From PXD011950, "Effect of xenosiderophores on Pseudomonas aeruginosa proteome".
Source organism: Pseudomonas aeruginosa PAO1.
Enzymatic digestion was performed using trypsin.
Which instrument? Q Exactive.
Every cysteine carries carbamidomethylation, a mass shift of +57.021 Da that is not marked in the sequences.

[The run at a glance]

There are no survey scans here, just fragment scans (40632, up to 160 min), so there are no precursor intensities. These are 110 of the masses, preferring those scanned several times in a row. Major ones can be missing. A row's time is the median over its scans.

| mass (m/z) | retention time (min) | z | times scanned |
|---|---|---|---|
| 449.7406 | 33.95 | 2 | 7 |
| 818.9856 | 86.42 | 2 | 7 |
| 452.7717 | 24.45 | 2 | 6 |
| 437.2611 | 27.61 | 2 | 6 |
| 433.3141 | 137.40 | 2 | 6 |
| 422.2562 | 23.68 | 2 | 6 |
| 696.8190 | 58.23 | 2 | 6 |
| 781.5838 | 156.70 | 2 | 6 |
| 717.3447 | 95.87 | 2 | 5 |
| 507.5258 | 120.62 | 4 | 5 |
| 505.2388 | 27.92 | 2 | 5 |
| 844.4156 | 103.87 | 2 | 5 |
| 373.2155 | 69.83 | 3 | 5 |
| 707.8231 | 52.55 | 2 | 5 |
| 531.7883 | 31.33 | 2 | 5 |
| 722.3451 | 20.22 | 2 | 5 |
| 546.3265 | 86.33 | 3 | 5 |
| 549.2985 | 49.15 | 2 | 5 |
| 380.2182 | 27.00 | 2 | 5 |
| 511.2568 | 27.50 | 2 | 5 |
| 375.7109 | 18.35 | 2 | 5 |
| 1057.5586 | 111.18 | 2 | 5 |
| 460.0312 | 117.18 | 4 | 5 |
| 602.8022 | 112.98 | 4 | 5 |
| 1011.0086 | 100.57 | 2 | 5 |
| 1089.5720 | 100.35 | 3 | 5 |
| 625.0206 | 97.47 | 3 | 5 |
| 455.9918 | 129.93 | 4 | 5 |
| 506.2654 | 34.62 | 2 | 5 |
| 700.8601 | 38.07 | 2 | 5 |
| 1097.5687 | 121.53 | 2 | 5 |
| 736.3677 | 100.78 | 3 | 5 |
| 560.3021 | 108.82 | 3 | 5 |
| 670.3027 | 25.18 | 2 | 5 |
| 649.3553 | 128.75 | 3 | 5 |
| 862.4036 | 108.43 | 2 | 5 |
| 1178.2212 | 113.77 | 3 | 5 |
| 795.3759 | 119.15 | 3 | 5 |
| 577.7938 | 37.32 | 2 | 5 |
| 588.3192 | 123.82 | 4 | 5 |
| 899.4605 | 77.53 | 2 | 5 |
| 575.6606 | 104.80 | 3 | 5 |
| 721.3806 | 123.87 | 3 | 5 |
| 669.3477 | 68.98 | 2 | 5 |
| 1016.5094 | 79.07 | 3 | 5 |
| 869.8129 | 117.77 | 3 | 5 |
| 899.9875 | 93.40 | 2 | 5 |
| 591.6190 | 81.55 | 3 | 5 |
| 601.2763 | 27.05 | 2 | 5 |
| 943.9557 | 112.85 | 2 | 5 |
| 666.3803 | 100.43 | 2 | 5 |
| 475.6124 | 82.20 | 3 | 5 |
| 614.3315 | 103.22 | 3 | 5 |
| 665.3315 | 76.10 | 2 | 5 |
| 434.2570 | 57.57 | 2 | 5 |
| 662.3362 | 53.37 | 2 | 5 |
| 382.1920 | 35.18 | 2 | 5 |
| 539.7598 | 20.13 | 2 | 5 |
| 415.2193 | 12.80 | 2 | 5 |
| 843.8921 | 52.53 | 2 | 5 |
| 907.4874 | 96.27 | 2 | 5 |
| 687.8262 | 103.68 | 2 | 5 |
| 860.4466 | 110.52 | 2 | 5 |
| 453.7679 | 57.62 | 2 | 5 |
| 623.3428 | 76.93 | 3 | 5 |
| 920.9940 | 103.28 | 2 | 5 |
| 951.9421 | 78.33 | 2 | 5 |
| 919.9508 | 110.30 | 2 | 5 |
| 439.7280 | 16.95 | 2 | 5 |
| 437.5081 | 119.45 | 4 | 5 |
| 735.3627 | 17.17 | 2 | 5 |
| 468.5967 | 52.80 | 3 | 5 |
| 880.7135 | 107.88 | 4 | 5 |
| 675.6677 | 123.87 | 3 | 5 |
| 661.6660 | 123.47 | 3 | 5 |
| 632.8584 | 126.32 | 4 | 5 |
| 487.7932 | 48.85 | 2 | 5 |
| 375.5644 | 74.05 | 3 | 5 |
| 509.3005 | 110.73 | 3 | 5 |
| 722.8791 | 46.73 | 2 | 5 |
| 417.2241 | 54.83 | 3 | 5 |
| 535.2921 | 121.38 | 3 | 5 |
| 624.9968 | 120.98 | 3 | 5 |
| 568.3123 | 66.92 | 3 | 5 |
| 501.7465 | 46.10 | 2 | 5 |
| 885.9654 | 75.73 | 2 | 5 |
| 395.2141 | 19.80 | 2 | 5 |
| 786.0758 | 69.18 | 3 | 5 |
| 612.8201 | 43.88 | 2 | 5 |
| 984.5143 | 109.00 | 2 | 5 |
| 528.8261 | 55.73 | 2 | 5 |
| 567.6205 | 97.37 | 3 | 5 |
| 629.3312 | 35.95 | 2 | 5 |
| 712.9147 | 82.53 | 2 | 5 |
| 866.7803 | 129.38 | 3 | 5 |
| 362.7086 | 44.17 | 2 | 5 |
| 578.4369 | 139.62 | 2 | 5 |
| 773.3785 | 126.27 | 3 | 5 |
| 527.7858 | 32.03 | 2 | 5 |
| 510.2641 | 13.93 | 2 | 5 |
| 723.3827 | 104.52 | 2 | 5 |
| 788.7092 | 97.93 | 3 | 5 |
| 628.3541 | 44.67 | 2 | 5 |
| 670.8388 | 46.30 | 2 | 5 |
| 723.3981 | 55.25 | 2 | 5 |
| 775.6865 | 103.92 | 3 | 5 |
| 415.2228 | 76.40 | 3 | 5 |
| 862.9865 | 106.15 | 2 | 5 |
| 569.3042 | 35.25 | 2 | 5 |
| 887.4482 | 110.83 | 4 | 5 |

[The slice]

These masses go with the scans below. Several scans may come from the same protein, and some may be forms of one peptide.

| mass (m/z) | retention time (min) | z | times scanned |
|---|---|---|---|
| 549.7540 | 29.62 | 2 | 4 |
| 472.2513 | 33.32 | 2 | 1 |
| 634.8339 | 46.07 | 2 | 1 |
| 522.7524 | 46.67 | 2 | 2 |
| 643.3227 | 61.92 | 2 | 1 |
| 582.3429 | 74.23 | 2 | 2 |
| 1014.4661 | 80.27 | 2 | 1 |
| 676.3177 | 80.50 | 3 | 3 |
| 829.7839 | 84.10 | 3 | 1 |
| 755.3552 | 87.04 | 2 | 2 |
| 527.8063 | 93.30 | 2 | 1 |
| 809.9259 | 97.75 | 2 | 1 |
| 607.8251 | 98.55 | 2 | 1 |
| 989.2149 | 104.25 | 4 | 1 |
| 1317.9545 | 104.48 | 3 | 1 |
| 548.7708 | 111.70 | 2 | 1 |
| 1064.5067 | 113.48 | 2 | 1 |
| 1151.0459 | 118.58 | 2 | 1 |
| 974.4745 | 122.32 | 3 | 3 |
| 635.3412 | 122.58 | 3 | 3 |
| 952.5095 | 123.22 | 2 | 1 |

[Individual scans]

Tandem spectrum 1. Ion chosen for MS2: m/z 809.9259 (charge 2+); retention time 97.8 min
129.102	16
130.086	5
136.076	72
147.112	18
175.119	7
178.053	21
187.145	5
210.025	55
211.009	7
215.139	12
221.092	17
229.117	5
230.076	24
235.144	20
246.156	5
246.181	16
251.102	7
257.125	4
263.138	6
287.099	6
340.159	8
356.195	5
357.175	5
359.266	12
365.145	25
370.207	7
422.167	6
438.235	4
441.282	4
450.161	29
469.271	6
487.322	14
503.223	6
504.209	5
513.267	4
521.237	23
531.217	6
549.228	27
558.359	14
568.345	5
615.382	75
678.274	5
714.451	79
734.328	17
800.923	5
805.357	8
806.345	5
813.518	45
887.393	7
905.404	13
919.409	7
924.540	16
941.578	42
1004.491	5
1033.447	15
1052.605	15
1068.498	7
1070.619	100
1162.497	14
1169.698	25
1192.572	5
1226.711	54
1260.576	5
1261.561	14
Ions assigned:
147.112,y1 +K
246.181,y2 +V
359.266,y3 +I
487.322,y4 +Q
558.359,y5 +A
615.382,y6 +G
714.451,y7 +V
813.518,y8 +V
941.578,y9 +Q
1070.619,y10 +E
1169.698,y11 +V
1226.711,y12 +G
230.076,b3 +GGD
450.161,b5 +YG
549.228,b6 +V
678.274,b7 +E
905.404,b9 +QV
1260.576,b13
129.102,y1-H2O
130.086,y1-NH3
924.540,y9-NH3
1052.605,y10-H2O
531.217,b6-H2O
887.393,b9-H2O
422.167,a5
521.237,a6
800.923,prec-H2O++
221.092,internal-YG
229.117,internal-VE
257.125,internal-GAQ
356.195,internal-VGAQ
357.175,internal-VEQ
370.207,internal-GAQI
136.076,imm Y
Proposed peptides:
#1 GGDYGVEQVVGAQIVK | firm
Protein: Bifunctional protein HldE (hldE, Q9HUG9)
Probable co-eluting peptide: YVESQVYQAVVENNACEQAAR, charge 3, m/z 810.05; its peaks: y1 175.119, y2 246.156, b2 263.138, y6 734.328, y7 805.357, y8 919.409, y9 1033.447, b9 1068.498, y10 1162.497, y11 1261.561

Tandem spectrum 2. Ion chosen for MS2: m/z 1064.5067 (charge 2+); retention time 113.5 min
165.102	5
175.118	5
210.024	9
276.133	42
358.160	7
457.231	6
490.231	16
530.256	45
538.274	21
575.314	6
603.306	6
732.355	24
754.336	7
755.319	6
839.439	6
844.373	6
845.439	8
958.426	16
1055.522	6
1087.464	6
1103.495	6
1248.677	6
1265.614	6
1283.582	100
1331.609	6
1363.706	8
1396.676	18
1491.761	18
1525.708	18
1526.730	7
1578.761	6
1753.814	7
Ions assigned:
530.256,y6
844.373,y9 +GEQ
958.426,y11 +GG
1087.464,y12 +E
1283.582,y14 +PV
1396.676,y15 +L
1525.708,y16 +E
1753.814,y18 +DI
276.133,b2 +FQ
490.231,b4 +VD
732.355,b6 +IE
845.439,b7 +L
358.160,internal-DIE
457.231,internal-VDIE
Proposed peptides:
#1 FQVDIELPVEGGGEQPGGDGK | good
Protein: Chitin-binding protein CbpD (cbpD, Q9I589) (or a close relative)

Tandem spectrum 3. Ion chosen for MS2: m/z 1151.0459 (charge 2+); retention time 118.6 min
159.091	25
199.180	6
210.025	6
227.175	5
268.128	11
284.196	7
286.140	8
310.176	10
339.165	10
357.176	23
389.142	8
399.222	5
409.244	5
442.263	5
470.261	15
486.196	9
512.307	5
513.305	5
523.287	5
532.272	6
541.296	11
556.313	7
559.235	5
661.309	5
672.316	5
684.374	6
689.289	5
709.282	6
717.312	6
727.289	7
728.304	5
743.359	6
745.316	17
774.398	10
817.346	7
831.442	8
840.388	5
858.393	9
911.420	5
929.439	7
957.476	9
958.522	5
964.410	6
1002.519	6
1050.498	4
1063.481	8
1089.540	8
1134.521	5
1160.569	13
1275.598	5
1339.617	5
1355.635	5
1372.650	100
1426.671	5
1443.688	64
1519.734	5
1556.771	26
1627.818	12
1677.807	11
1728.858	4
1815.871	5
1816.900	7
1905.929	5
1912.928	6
Ions assigned:
310.176,y2 +YK
409.244,y3 +V
556.313,y4 +F
684.374,y5 +Q
831.442,y6 +F
1002.519,y8 +GN
1089.540,y9 +S
1160.569,y10 +A
1275.598,y11 +D
1372.650,y12 +P
1443.688,y13 +A
1556.771,y14 +I
1627.818,y15 +A
1728.858,y16 +T
1815.871,y17 +S
1912.928,y18 +P
389.142,b3 +SDW
486.196,b4 +P
745.316,b7 +STA
858.393,b8 +I
929.439,b9 +A
1355.635,y12-NH3
1426.671,y13-NH3
840.388,b8-H2O
911.420,b9-H2O
268.128,internal-PST-H2O
286.140,internal-PST
357.176,internal-PSTA
470.261,internal-PSTAI
541.296,internal-PSTAIA
159.091,imm W
Proposed peptides:
#1 SDWPSTAIAPDASGNFQFVYK | firm
Protein: Chitin-binding protein CbpD (cbpD, Q9I589) (or a close relative)

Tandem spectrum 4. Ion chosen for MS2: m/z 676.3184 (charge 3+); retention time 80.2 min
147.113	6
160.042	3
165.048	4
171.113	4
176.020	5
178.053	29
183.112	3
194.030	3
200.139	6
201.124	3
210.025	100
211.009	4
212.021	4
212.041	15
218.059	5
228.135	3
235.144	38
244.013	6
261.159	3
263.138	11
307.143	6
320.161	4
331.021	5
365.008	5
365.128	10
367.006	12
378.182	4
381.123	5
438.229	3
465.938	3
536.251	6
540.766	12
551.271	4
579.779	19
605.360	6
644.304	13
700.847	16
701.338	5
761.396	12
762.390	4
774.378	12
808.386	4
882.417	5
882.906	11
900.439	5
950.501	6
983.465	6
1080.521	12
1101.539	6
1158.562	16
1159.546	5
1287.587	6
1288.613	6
Ions assigned:
147.113,y1 +K
307.143,y2 +C
378.182,y3 +A
536.251,y5 +SA
761.396,y7 +PK
438.229,y8++ +N
1101.539,y10 +PE
551.271,y10++
1158.562,y11 +G
579.779,y11++
1287.587,y12 +E
644.304,y12++
700.847,y13++ +L
774.378,y14++ +F
882.906,y16++ +GC
263.138,b2 +VY
320.161,b3 +G
235.144,a2
365.128,internal-GCF
381.123,internal-YGC
Proposed peptides:
#1 VYGCFLEGPENPKSAACK | firm
Protein: Chitin-binding protein CbpD (cbpD, Q9I589) (or a close relative)

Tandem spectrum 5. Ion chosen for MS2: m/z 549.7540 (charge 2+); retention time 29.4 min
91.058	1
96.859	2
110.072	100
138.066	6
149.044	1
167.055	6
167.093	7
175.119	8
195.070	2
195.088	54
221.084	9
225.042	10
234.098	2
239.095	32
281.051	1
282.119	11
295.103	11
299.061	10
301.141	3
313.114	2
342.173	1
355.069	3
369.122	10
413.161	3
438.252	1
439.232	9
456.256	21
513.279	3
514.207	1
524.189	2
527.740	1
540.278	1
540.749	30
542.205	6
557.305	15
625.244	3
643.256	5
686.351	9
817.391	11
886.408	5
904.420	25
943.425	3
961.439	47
Ions assigned:
175.119,y1 +R
456.256,y4 +PPS
557.305,y5 +T
686.351,y6 +E
817.391,y7 +M
904.420,y8 +S
961.439,y9 +G
195.088,b2 +HG
282.119,b3 +S
413.161,b4 +M
542.205,b5 +E
643.256,b6 +T
342.173,y3-NH3
438.252,y4-H2O
439.232,y4-NH3
540.278,y5-NH3
886.408,y8-H2O
943.425,y9-H2O
524.189,b5-H2O
625.244,b6-H2O
167.093,a2
514.207,a5
540.749,prec-H2O++
110.072,imm H
Proposed peptides:
#1 HGSMETPPSR | firm
Protein: Chitin-binding protein CbpD (cbpD, Q9I589) (or a close relative)

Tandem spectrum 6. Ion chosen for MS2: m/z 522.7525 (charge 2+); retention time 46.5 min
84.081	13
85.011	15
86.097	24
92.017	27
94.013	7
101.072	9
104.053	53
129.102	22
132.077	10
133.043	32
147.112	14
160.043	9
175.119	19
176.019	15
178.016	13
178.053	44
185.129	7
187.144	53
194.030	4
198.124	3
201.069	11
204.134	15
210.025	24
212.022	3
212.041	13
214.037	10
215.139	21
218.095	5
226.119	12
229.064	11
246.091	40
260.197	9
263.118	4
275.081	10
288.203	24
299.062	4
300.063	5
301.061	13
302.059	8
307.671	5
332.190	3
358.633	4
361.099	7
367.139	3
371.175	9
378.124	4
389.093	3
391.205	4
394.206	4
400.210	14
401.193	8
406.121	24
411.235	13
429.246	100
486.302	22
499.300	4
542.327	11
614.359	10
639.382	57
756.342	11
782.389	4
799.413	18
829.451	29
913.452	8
Ions assigned:
147.112,y1 +K
204.134,y2 +G
332.190,y3 +Q
429.246,y4 +P
542.327,y5 +L
639.382,y6 +P
799.413,y7 +C
400.210,y7++
913.452,y8 +N
246.091,b2 +MN
406.121,b3 +C
129.102,y1-H2O
411.235,y4-H2O
782.389,y7-NH3
229.064,b2-NH3
389.093,b3-NH3
218.095,a2
378.124,a3
198.124,internal-PQ-CO
226.119,internal-PQ
275.081,internal-NC
371.175,internal-CPL
84.081,imm K-NH3
86.097,imm L/I
101.072,imm Q
104.053,imm M
133.043,imm C(cam)
Proposed peptides:
#1 MNCPLPQGK | firm
Protein: Chitin-binding protein CbpD (cbpD, Q9I589) (or a close relative)

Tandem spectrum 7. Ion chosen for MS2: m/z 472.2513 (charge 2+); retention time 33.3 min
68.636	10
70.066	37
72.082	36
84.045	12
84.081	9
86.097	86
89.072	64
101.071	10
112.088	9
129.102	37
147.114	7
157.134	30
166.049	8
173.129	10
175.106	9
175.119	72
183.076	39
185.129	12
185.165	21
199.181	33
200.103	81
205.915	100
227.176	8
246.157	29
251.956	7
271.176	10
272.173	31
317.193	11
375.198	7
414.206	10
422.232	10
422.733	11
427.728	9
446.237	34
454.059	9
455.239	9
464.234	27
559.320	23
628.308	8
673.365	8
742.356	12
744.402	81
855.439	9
Ions assigned:
175.119,y1 +R
246.157,y2 +A
375.198,y3 +E
446.237,y4 +A
559.320,y5 +L
673.365,y6 +N
744.402,y7 +A
200.103,b2 +AQ
855.439,y8-NH3
427.728,y8-H2O++
183.076,b2-NH3
157.134,internal-LA-CO
185.129,internal-LA
84.045,imm E-H2O
86.097,imm L/I
101.071,imm Q
112.088,imm R-NH3
Proposed peptides:
#1 AQANLAEAR | firm
Protein: Secreted protein (PA2792, Q9I051)

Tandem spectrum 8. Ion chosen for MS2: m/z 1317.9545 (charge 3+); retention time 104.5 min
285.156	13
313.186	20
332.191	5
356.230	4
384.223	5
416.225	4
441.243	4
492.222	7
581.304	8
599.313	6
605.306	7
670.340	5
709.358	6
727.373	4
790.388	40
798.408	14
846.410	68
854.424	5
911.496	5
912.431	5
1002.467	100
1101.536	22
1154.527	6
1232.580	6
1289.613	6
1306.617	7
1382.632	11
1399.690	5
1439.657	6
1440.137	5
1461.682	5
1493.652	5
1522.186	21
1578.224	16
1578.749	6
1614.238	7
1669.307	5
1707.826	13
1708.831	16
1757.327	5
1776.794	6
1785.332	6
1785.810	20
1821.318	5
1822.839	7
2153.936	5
Ions assigned:
332.191,y4
492.222,y5 +C
605.306,y6 +L
790.388,y8 +GQ
1002.467,y10 +PD
1101.536,y11 +V
1399.690,y14 +QAV
1707.826,y17 +GNH
854.424,y17++
1822.839,y18 +N[Deamidated]
1439.657,y28++
313.186,b4
384.223,b5 +A
441.243,b6 +G
599.313,b8 +GT
727.373,b9 +Q
798.408,b10 +A
911.496,b11 +L
581.304,b8-H2O
709.358,b9-H2O
356.230,a5
1708.831,y17 13C
Proposed peptides:
#1 AAVAAGGTQALYDWNGVNQGNAN[Deamidated]GNHQAVVPDGQLCGAGK | fair
#2 AAVAAGGTQALYDWN[Deamidated]GVNQGNANGNHQAVVPDGQLCGAGK | speculative
Protein: Chitin-binding protein CbpD (cbpD, Q9I589) (or a close relative)

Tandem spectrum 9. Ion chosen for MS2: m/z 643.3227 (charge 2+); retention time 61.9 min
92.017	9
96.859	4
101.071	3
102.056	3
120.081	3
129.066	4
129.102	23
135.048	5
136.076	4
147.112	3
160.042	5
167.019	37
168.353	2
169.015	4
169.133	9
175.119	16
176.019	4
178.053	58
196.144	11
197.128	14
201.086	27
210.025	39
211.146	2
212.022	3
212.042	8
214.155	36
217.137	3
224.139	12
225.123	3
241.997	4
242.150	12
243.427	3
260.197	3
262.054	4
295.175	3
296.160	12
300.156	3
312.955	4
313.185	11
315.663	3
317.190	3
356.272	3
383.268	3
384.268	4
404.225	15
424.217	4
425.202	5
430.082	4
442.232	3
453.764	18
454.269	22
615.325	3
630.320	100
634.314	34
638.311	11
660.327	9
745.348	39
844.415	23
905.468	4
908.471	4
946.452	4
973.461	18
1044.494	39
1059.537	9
Ions assigned:
175.119,y1 +R
317.190,y3 +AA
404.225,y4 +S
630.320,y6 +PE
315.663,y6++
745.348,y7 +D
844.415,y8 +V
973.461,y9 +E
1044.494,y10 +A
242.150,b2 +QL
313.185,b3 +A
442.232,b4 +E
224.139,b2-H2O
225.123,b2-NH3
295.175,b3-H2O
296.160,b3-NH3
424.217,b4-H2O
425.202,b4-NH3
638.311,b6-H2O
101.071,a1
214.155,a2
634.314,prec-H2O++
201.086,internal-AE
300.156,internal-AEV
102.056,imm E
Proposed peptides:
#1 QLAEVDPESAAR | firm
Protein: tRNA dimethylallyltransferase (miaA, Q9HUL9)

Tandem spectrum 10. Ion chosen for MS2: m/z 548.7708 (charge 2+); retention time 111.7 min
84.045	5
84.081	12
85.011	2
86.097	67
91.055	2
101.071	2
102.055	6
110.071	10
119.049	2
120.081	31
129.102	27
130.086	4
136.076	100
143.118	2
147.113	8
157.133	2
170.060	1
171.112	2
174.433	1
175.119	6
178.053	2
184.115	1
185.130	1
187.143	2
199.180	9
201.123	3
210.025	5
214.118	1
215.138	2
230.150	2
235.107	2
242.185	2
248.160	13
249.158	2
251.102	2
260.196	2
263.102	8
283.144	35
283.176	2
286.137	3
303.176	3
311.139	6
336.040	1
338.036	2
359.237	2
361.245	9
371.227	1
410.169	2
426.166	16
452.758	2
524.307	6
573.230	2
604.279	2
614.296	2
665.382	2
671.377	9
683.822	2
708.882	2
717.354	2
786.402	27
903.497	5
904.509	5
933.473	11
Ions assigned:
147.113,y1 +K
248.160,y2 +T
361.245,y3 +I
524.307,y4 +Y
671.377,y5 +F
786.402,y6 +D
933.473,y7 +F
311.139,b2 +YF
426.166,b3 +D
573.230,b4 +F
129.102,y1-H2O
130.086,y1-NH3
230.150,y2-H2O
283.144,a2
187.143,internal-IT-CO
215.138,internal-IT
235.107,internal-FD-CO
263.102,internal-FD
410.169,internal-FDF
84.081,imm K-NH3
86.097,imm L/I
120.081,imm F
136.076,imm Y
Proposed peptides:
#1 YFDFYITK | firm
Protein: Chitin-binding protein CbpD (cbpD, Q9I589) (or a close relative)

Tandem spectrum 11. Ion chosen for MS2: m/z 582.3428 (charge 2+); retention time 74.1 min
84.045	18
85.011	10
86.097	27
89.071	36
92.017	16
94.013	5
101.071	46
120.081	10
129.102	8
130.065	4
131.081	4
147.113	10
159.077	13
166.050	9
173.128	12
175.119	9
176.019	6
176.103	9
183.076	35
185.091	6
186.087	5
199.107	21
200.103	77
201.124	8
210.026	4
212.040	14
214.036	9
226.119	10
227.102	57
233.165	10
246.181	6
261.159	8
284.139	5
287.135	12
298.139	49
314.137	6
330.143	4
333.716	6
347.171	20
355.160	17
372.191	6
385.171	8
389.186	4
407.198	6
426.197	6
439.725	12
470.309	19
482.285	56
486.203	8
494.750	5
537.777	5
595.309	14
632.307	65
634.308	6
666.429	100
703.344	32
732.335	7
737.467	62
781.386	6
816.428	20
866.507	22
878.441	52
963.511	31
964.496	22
Ions assigned:
175.119,y1 +R
470.309,y4 +PVV
666.429,y6 +PV
333.716,y6++
737.467,y7 +A
866.507,y8 +E
482.285,y9++ +P
201.124,b2 +IS
595.309,b6
173.128,a2
298.139,internal-PEA
314.137,internal-SPE
385.171,internal-SPEA
84.045,imm E-H2O
86.097,imm L/I
Proposed peptides:
#1 ISPEAPVPVVR | firm
Protein: Bifunctional protein HldE (hldE, Q9HUG9)
Probable co-eluting peptide: AQFLAPQEMK, charge 2, m/z 581.80; its peaks: y1 147.113, b2 200.103, b3 347.171, y3 407.198, y5 632.307, y6 703.344, y7 816.428

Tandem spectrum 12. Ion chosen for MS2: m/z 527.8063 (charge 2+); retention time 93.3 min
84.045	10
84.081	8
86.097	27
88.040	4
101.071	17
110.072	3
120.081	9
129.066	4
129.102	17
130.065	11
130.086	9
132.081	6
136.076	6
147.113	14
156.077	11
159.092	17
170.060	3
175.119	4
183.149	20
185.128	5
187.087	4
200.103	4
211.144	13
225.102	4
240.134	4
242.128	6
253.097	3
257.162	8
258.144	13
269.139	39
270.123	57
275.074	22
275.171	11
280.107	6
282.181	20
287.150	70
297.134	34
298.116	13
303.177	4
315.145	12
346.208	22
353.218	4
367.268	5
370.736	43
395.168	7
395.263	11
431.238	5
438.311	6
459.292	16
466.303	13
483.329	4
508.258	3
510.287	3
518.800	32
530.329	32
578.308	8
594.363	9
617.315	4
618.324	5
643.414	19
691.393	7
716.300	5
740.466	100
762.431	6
Ions assigned:
147.113,y1 +K
275.171,y2 +Q
346.208,y3 +A
459.292,y4 +L
530.329,y5 +A
643.414,y6 +L
740.466,y7 +P
370.736,y7++
315.145,b2 +QW
129.102,y1-H2O
130.086,y1-NH3
257.162,y2-H2O
258.144,y2-NH3
297.134,b2-H2O
298.116,b2-NH3
395.168,b3-NH3
508.258,b4-NH3
578.308,b5-H2O
691.393,b6-H2O
762.431,b7-H2O
101.071,a1
287.150,a2
518.800,prec-H2O++
183.149,internal-PL-CO
185.128,internal-LA
200.103,internal-AQ
211.144,internal-PL
282.181,internal-PLA
395.263,internal-PLAL
466.303,internal-PLALA
594.363,internal-PLALAQ
84.045,imm Q-NH3
84.081,imm K-NH3
86.097,imm L/I
159.092,imm W
Proposed peptides:
#1 QWPLALAQK | firm
Protein: Chitin-binding protein CbpD (cbpD, Q9I589) (or a close relative)

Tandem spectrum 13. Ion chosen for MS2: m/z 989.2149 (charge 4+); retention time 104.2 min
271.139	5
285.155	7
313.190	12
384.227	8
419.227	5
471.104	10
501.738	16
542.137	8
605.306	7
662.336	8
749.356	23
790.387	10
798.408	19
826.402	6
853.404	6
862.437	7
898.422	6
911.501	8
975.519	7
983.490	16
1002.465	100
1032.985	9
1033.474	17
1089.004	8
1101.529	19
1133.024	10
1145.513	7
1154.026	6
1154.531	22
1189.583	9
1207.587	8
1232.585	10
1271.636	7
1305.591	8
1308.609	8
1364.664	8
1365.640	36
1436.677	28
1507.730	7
Ions assigned:
605.306,y6
790.387,y8 +GQ
1002.465,y10 +PD
501.738,y10++
1101.529,y11 +V
1271.636,y13 +AV
1032.985,y21++
1154.026,y23++ +NQ
313.190,b4
384.227,b5 +A
798.408,b10
911.501,b11 +L
1189.583,b13 +YD
1145.513,y23-NH3++
271.139,internal-NGV
1154.531,y23++ 13C
Proposed peptides:
#1 AAVAAGGTQALYDWNGVNQGNAN[Deamidated]GNHQAVVPDGQLCGAGK as its M+2 isotope | tentative
#2 AAVAAGGTQALYDWNGVNQGNANGN[Deamidated]HQAVVPDGQLCGAGK as its M+2 isotope | speculative
#3 AAVAAGGTQALYDWNGVNQGN[Deamidated]ANGNHQAVVPDGQLCGAGK as its M+2 isotope | speculative
#4 AAVAAGGTQALYDWN[Deamidated]GVNQGNANGNHQAVVPDGQLCGAGK as its M+2 isotope | speculative
Protein: Chitin-binding protein CbpD (cbpD, Q9I589) (or a close relative), if the peptide is right

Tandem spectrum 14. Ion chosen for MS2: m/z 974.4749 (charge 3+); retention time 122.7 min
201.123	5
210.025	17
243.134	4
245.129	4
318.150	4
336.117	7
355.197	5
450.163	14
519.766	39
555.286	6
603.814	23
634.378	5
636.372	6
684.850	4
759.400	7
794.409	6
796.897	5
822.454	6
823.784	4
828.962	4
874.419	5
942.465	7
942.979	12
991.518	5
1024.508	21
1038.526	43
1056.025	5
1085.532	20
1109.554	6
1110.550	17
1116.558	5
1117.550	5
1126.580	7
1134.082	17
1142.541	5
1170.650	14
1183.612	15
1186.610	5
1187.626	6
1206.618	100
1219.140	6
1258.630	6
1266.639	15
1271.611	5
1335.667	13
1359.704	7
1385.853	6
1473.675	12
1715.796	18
Ions assigned:
634.378,y6
794.409,y7 +C
1038.526,y9 +PF
519.766,y9++
1109.554,y10 +A
555.286,y10++
1206.618,y11 +P
603.814,y11++
1335.667,y12 +E
336.117,b3 +DGY
450.163,b4 +N
1085.532,b10
1271.611,b11 +W
1473.675,b13 +SD
1715.796,b15 +LE
201.123,internal-SI
243.134,internal-LE
245.129,internal-PF
355.197,internal-PEK
636.372,internal-PEKPLA
Proposed peptides:
#1 DGYNPEKPLAWSDLEPAPFCSITSVK | good
Protein: Chitin-binding protein CbpD (cbpD, Q9I589) (or a close relative)

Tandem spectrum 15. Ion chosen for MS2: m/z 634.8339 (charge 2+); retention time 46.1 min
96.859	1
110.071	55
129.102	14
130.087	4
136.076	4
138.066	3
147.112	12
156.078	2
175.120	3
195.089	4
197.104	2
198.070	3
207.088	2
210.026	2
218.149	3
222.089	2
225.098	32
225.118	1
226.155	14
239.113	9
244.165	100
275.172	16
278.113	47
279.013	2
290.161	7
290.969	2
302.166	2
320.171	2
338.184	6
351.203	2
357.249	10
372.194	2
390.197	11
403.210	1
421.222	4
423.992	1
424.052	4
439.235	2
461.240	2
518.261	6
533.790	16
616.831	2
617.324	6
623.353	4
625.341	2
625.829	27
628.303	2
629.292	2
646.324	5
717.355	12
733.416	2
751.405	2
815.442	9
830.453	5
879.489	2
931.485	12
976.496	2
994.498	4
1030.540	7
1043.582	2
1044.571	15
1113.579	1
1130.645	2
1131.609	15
Ions assigned:
147.112,y1 +K
218.149,y2 +A
275.172,y3 +G
390.197,y4 +N[Deamidated]
461.240,y5 +A
518.261,y6 +G
646.324,y7 +Q
717.355,y8 +A
830.453,y9 +L
931.485,y10 +T
1044.571,y11 +L
1131.609,y12 +S
225.098,b2 +HS
338.184,b3 +L
439.235,b4 +T
623.353,b6 +LA
751.405,b7 +Q
994.498,b10 +GAN[Deamidated]
129.102,y1-H2O
130.087,y1-NH3
629.292,y7-NH3
1113.579,y12-H2O
207.088,b2-H2O
320.171,b3-H2O
421.222,b4-H2O
976.496,b10-H2O
197.104,a2
625.829,prec-H2O++
110.071,imm H
Proposed peptides:
#1 HSLTLAQGAN[Deamidated]GAK | firm
Protein: Chitin-binding protein CbpD (cbpD, Q9I589)

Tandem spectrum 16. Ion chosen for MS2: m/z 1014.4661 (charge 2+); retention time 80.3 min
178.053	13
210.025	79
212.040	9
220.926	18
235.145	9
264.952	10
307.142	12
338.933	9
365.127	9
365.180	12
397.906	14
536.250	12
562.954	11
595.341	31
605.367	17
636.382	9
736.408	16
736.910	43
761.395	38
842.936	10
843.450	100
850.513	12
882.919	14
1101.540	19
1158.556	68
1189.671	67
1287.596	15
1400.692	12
Ions assigned:
307.142,y2 +CK
536.250,y5 +SAA
761.395,y7 +PK
1101.540,y10 +PEN
1158.556,y11 +G
1287.596,y12 +E
1400.692,y13 +L
882.919,y16++ +GCF
235.145,a2
365.127,internal-GCF
Proposed peptides:
#1 VYGCFLEGPENPKSAACK as its M+1 isotope | good
Protein: Chitin-binding protein CbpD (cbpD, Q9I589) (or a close relative)

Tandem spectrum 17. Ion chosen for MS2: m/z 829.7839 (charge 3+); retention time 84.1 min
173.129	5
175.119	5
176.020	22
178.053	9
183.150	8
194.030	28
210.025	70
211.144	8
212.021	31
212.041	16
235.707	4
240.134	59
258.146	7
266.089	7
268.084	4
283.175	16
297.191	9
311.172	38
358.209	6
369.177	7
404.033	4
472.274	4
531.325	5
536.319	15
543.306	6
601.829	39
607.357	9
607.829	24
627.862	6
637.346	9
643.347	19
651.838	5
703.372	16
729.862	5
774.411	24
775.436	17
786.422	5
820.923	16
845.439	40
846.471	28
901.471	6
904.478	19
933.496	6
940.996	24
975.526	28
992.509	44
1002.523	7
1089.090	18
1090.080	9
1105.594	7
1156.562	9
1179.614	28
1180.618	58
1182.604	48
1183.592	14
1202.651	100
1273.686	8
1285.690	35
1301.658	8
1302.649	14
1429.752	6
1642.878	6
Ions assigned: none made
Proposed peptides: unidentified

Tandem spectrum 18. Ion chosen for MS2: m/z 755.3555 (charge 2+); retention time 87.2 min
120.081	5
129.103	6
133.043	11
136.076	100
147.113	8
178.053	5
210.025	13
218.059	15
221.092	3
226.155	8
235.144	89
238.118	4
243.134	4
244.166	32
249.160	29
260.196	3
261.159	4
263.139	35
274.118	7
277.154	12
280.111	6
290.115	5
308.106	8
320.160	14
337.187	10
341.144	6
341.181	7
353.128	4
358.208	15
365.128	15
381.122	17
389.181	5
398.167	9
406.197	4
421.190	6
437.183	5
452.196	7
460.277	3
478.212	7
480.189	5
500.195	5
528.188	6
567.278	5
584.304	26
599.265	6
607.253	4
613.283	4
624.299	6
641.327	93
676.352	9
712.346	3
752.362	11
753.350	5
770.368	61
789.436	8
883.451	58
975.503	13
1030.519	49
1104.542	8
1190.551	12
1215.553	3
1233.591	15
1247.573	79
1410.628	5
Compared with scan 4, this peptide measures about 517.24 Da lighter. Shared peaks include scan 4's b2, b3 and y1. Moved by the same mass: that scan's y7 to 244.166 (y2 here), y10 to 584.304 (y5 here), y11 to 641.327 (y6 here).
Ions assigned:
147.113,y1 +K
244.166,y2 +P
358.208,y3 +N
584.304,y5 +PE
641.327,y6 +G
770.368,y7 +E
883.451,y8 +L
1030.519,y9 +F
1190.551,y10 +C
1247.573,y11 +G
1410.628,y12 +Y
263.139,b2 +VY
320.160,b3 +G
480.189,b4 +C
129.103,y1-H2O
226.155,y2-H2O
341.181,y3-NH3
567.278,y5-NH3
752.362,y7-H2O
235.144,a2
452.196,a4
218.059,internal-GC
221.092,internal-YG
243.134,internal-LE
261.159,internal-FL
280.111,internal-CF-CO
308.106,internal-CF
341.144,internal-PEN
365.128,internal-GCF
381.122,internal-YGC
398.167,internal-GPEN
421.190,internal-CFL
478.212,internal-GCFL
528.188,internal-YGCF
120.081,imm F
133.043,imm C(cam)
136.076,imm Y
Proposed peptides:
#1 VYGCFLEGPENPK | firm
Protein: Chitin-binding protein CbpD (cbpD, Q9I589) (or a close relative)

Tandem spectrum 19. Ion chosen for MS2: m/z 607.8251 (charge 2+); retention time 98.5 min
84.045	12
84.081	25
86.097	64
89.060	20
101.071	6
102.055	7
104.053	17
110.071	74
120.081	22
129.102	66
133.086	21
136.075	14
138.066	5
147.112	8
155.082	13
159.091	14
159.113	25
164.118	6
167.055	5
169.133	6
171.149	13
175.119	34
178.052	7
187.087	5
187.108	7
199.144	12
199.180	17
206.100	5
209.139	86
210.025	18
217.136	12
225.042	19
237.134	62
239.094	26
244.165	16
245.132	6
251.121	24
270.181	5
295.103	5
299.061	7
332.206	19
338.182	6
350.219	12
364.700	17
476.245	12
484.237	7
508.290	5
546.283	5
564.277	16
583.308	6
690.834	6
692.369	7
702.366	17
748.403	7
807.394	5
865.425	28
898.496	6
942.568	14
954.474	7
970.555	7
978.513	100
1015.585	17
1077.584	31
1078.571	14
Ions assigned:
175.119,y1 +R
702.366,y5
865.425,y6 +Y
978.513,y7 +I
1077.584,y8 +V
237.134,b2 +HV
350.219,b3 +I
332.206,b3-H2O
209.139,a2
84.045,imm Q-NH3
86.097,imm L/I
101.071,imm Q
110.071,imm H
136.075,imm Y
159.091,imm W
Proposed peptides:
#1 HVIYNVWQR | firm
Protein: Chitin-binding protein CbpD (cbpD, Q9I589) (or a close relative)

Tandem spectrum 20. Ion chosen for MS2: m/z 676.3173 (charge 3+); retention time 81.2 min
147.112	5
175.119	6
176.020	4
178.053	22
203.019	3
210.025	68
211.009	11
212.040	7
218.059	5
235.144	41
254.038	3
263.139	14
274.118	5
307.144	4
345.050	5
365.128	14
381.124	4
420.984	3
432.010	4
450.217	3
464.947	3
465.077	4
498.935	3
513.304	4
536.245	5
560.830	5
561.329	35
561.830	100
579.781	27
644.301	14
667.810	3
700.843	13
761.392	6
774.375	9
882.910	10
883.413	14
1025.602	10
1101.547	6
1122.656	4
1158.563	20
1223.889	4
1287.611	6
Same precursor as scan 4. The peaks in common include that scan's y10, y11, y11++, y12, y12++, y13++, y14++ and y16++.
Ions assigned:
147.112,y1 +K
307.144,y2 +C
536.245,y5 +SAA
761.392,y7 +PK
1101.547,y10 +PEN
1158.563,y11 +G
579.781,y11++
1287.611,y12 +E
644.301,y12++
700.843,y13++ +L
774.375,y14++ +F
882.910,y16++ +GC
263.139,b2 +VY
235.144,a2
365.128,internal-GCF
381.124,internal-YGC
883.413,y16++ 13C
Proposed peptides:
#1 VYGCFLEGPENPKSAACK | firm
Protein: Chitin-binding protein CbpD (cbpD, Q9I589) (or a close relative)

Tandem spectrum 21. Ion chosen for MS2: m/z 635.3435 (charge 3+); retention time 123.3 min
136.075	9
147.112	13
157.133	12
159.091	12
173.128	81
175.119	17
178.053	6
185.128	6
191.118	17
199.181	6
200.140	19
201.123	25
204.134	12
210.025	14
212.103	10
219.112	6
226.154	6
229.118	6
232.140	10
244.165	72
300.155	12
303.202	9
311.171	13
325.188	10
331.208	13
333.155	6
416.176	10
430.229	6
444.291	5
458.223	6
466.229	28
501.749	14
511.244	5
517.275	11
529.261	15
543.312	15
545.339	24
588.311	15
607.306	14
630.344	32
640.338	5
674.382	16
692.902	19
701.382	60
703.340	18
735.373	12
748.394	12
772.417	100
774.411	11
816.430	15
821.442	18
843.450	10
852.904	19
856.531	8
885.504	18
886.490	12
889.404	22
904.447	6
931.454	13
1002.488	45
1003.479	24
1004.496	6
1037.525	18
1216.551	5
Ions assigned:
175.119,y1 +R
232.140,y2 +G
331.208,y3 +V
444.291,y4 +I
545.339,y5 +T
674.382,y6 +E
1037.525,y9 +SEF
543.312,b6
311.171,b4-H2O
Proposed peptides:
#1 GASLITPNLSEFETIVGR | good
Protein: Bifunctional protein HldE (hldE, Q9HUG9)

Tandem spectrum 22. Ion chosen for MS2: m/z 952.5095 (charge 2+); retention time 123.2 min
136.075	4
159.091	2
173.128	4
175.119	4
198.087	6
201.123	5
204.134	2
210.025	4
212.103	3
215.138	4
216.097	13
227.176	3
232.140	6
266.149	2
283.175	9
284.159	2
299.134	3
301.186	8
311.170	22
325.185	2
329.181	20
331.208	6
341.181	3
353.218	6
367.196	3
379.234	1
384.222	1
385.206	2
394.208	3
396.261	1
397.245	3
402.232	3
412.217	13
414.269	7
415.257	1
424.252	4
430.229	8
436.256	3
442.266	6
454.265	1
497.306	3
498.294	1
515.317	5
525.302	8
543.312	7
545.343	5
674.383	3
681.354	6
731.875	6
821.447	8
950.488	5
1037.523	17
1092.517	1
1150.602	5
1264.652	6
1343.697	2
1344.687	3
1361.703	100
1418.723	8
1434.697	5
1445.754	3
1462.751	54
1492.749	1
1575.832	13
Same neutral mass as scan 21, at another charge and at about the same time. Shared peaks include scan 21's b6, y1, y2, y3, y5, y6 and y9.
Ions assigned:
175.119,y1 +R
232.140,y2 +G
331.208,y3 +V
545.343,y5 +TI
674.383,y6 +E
821.447,y7 +F
950.488,y8 +E
1037.523,y9 +S
1150.602,y10 +L
1264.652,y11 +N
1361.703,y12 +P
681.354,y12++
1462.751,y13 +T
731.875,y13++
1575.832,y14 +I
216.097,b3 +GAS
329.181,b4 +L
442.266,b5 +I
543.312,b6 +T
1343.697,y12-H2O
1344.687,y12-NH3
198.087,b3-H2O
311.170,b4-H2O
424.252,b5-H2O
525.302,b6-H2O
301.186,a4
414.269,a5
515.317,a6
173.128,internal-SL-CO
201.123,internal-SL
212.103,internal-PN
215.138,internal-IT
227.176,internal-LI
325.185,internal-PNL
412.217,internal-PNLS
415.257,internal-SLIT
Proposed peptides:
#1 GASLITPNLSEFETIVGR | firm
Protein: Bifunctional protein HldE (hldE, Q9HUG9)

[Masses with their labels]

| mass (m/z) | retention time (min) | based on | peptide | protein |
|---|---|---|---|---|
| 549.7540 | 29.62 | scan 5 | HGSMETPPSR | cbpD (or a close relative) |
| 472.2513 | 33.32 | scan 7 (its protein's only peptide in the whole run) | AQANLAEAR | Secreted protein (Q9I051) (rests on one peptide) |
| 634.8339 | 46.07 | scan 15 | HSLTLAQGAN[Deamidated]GAK | cbpD |
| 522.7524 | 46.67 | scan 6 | MNCPLPQGK | cbpD (or a close relative) |
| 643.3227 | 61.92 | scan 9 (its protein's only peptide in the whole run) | QLAEVDPESAAR | miaA (rests on one peptide) |
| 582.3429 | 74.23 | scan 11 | ISPEAPVPVVR | hldE |
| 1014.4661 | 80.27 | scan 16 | VYGCFLEGPENPKSAACK as its M+1 isotope | cbpD (or a close relative) |
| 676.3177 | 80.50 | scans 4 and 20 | VYGCFLEGPENPKSAACK | cbpD (or a close relative) |
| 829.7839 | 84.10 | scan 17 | unknown | - |
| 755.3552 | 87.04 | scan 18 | VYGCFLEGPENPK | cbpD (or a close relative) |
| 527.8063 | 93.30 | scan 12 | QWPLALAQK | cbpD (or a close relative) |
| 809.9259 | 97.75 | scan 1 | GGDYGVEQVVGAQIVK | hldE |
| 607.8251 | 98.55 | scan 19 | HVIYNVWQR | cbpD (or a close relative) |
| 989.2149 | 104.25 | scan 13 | AAVAAGGTQALYDWNGVNQGNAN[Deamidated]GNHQAVVPDGQLCGAGK as its M+2 isotope (uncertain) | cbpD (or a close relative), if the peptide is right |
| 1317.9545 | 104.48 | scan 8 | AAVAAGGTQALYDWNGVNQGNAN[Deamidated]GNHQAVVPDGQLCGAGK (uncertain) | cbpD (or a close relative) |
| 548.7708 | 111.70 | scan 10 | YFDFYITK | cbpD (or a close relative) |
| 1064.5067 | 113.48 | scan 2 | FQVDIELPVEGGGEQPGGDGK | cbpD (or a close relative) |
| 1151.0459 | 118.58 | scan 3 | SDWPSTAIAPDASGNFQFVYK | cbpD (or a close relative) |
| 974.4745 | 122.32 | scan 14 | DGYNPEKPLAWSDLEPAPFCSITSVK | cbpD (or a close relative) |
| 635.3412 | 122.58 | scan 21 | GASLITPNLSEFETIVGR | hldE |
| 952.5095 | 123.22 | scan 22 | GASLITPNLSEFETIVGR | hldE |

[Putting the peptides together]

- Scans 1, 11, 21 and 22: 3 peptides of Bifunctional protein HldE (hldE, Q9HUG9). These scans cover residues 32-42, 187-204 and 431-446 of its 474 residues.
- Scans 2, 3, 4, 5, 6, 8, 10, 12, 14, 15, 16, 18, 19 and 20: 12 peptides of Chitin-binding protein CbpD (cbpD, Q9I589). These scans cover residues 26-93, 104-124, 133-166, 174-182, 186-194, 250-271 and 310-330 of its 389 residues. 11 of the peptides could also come from a close relative. Scan 13 may belong here too.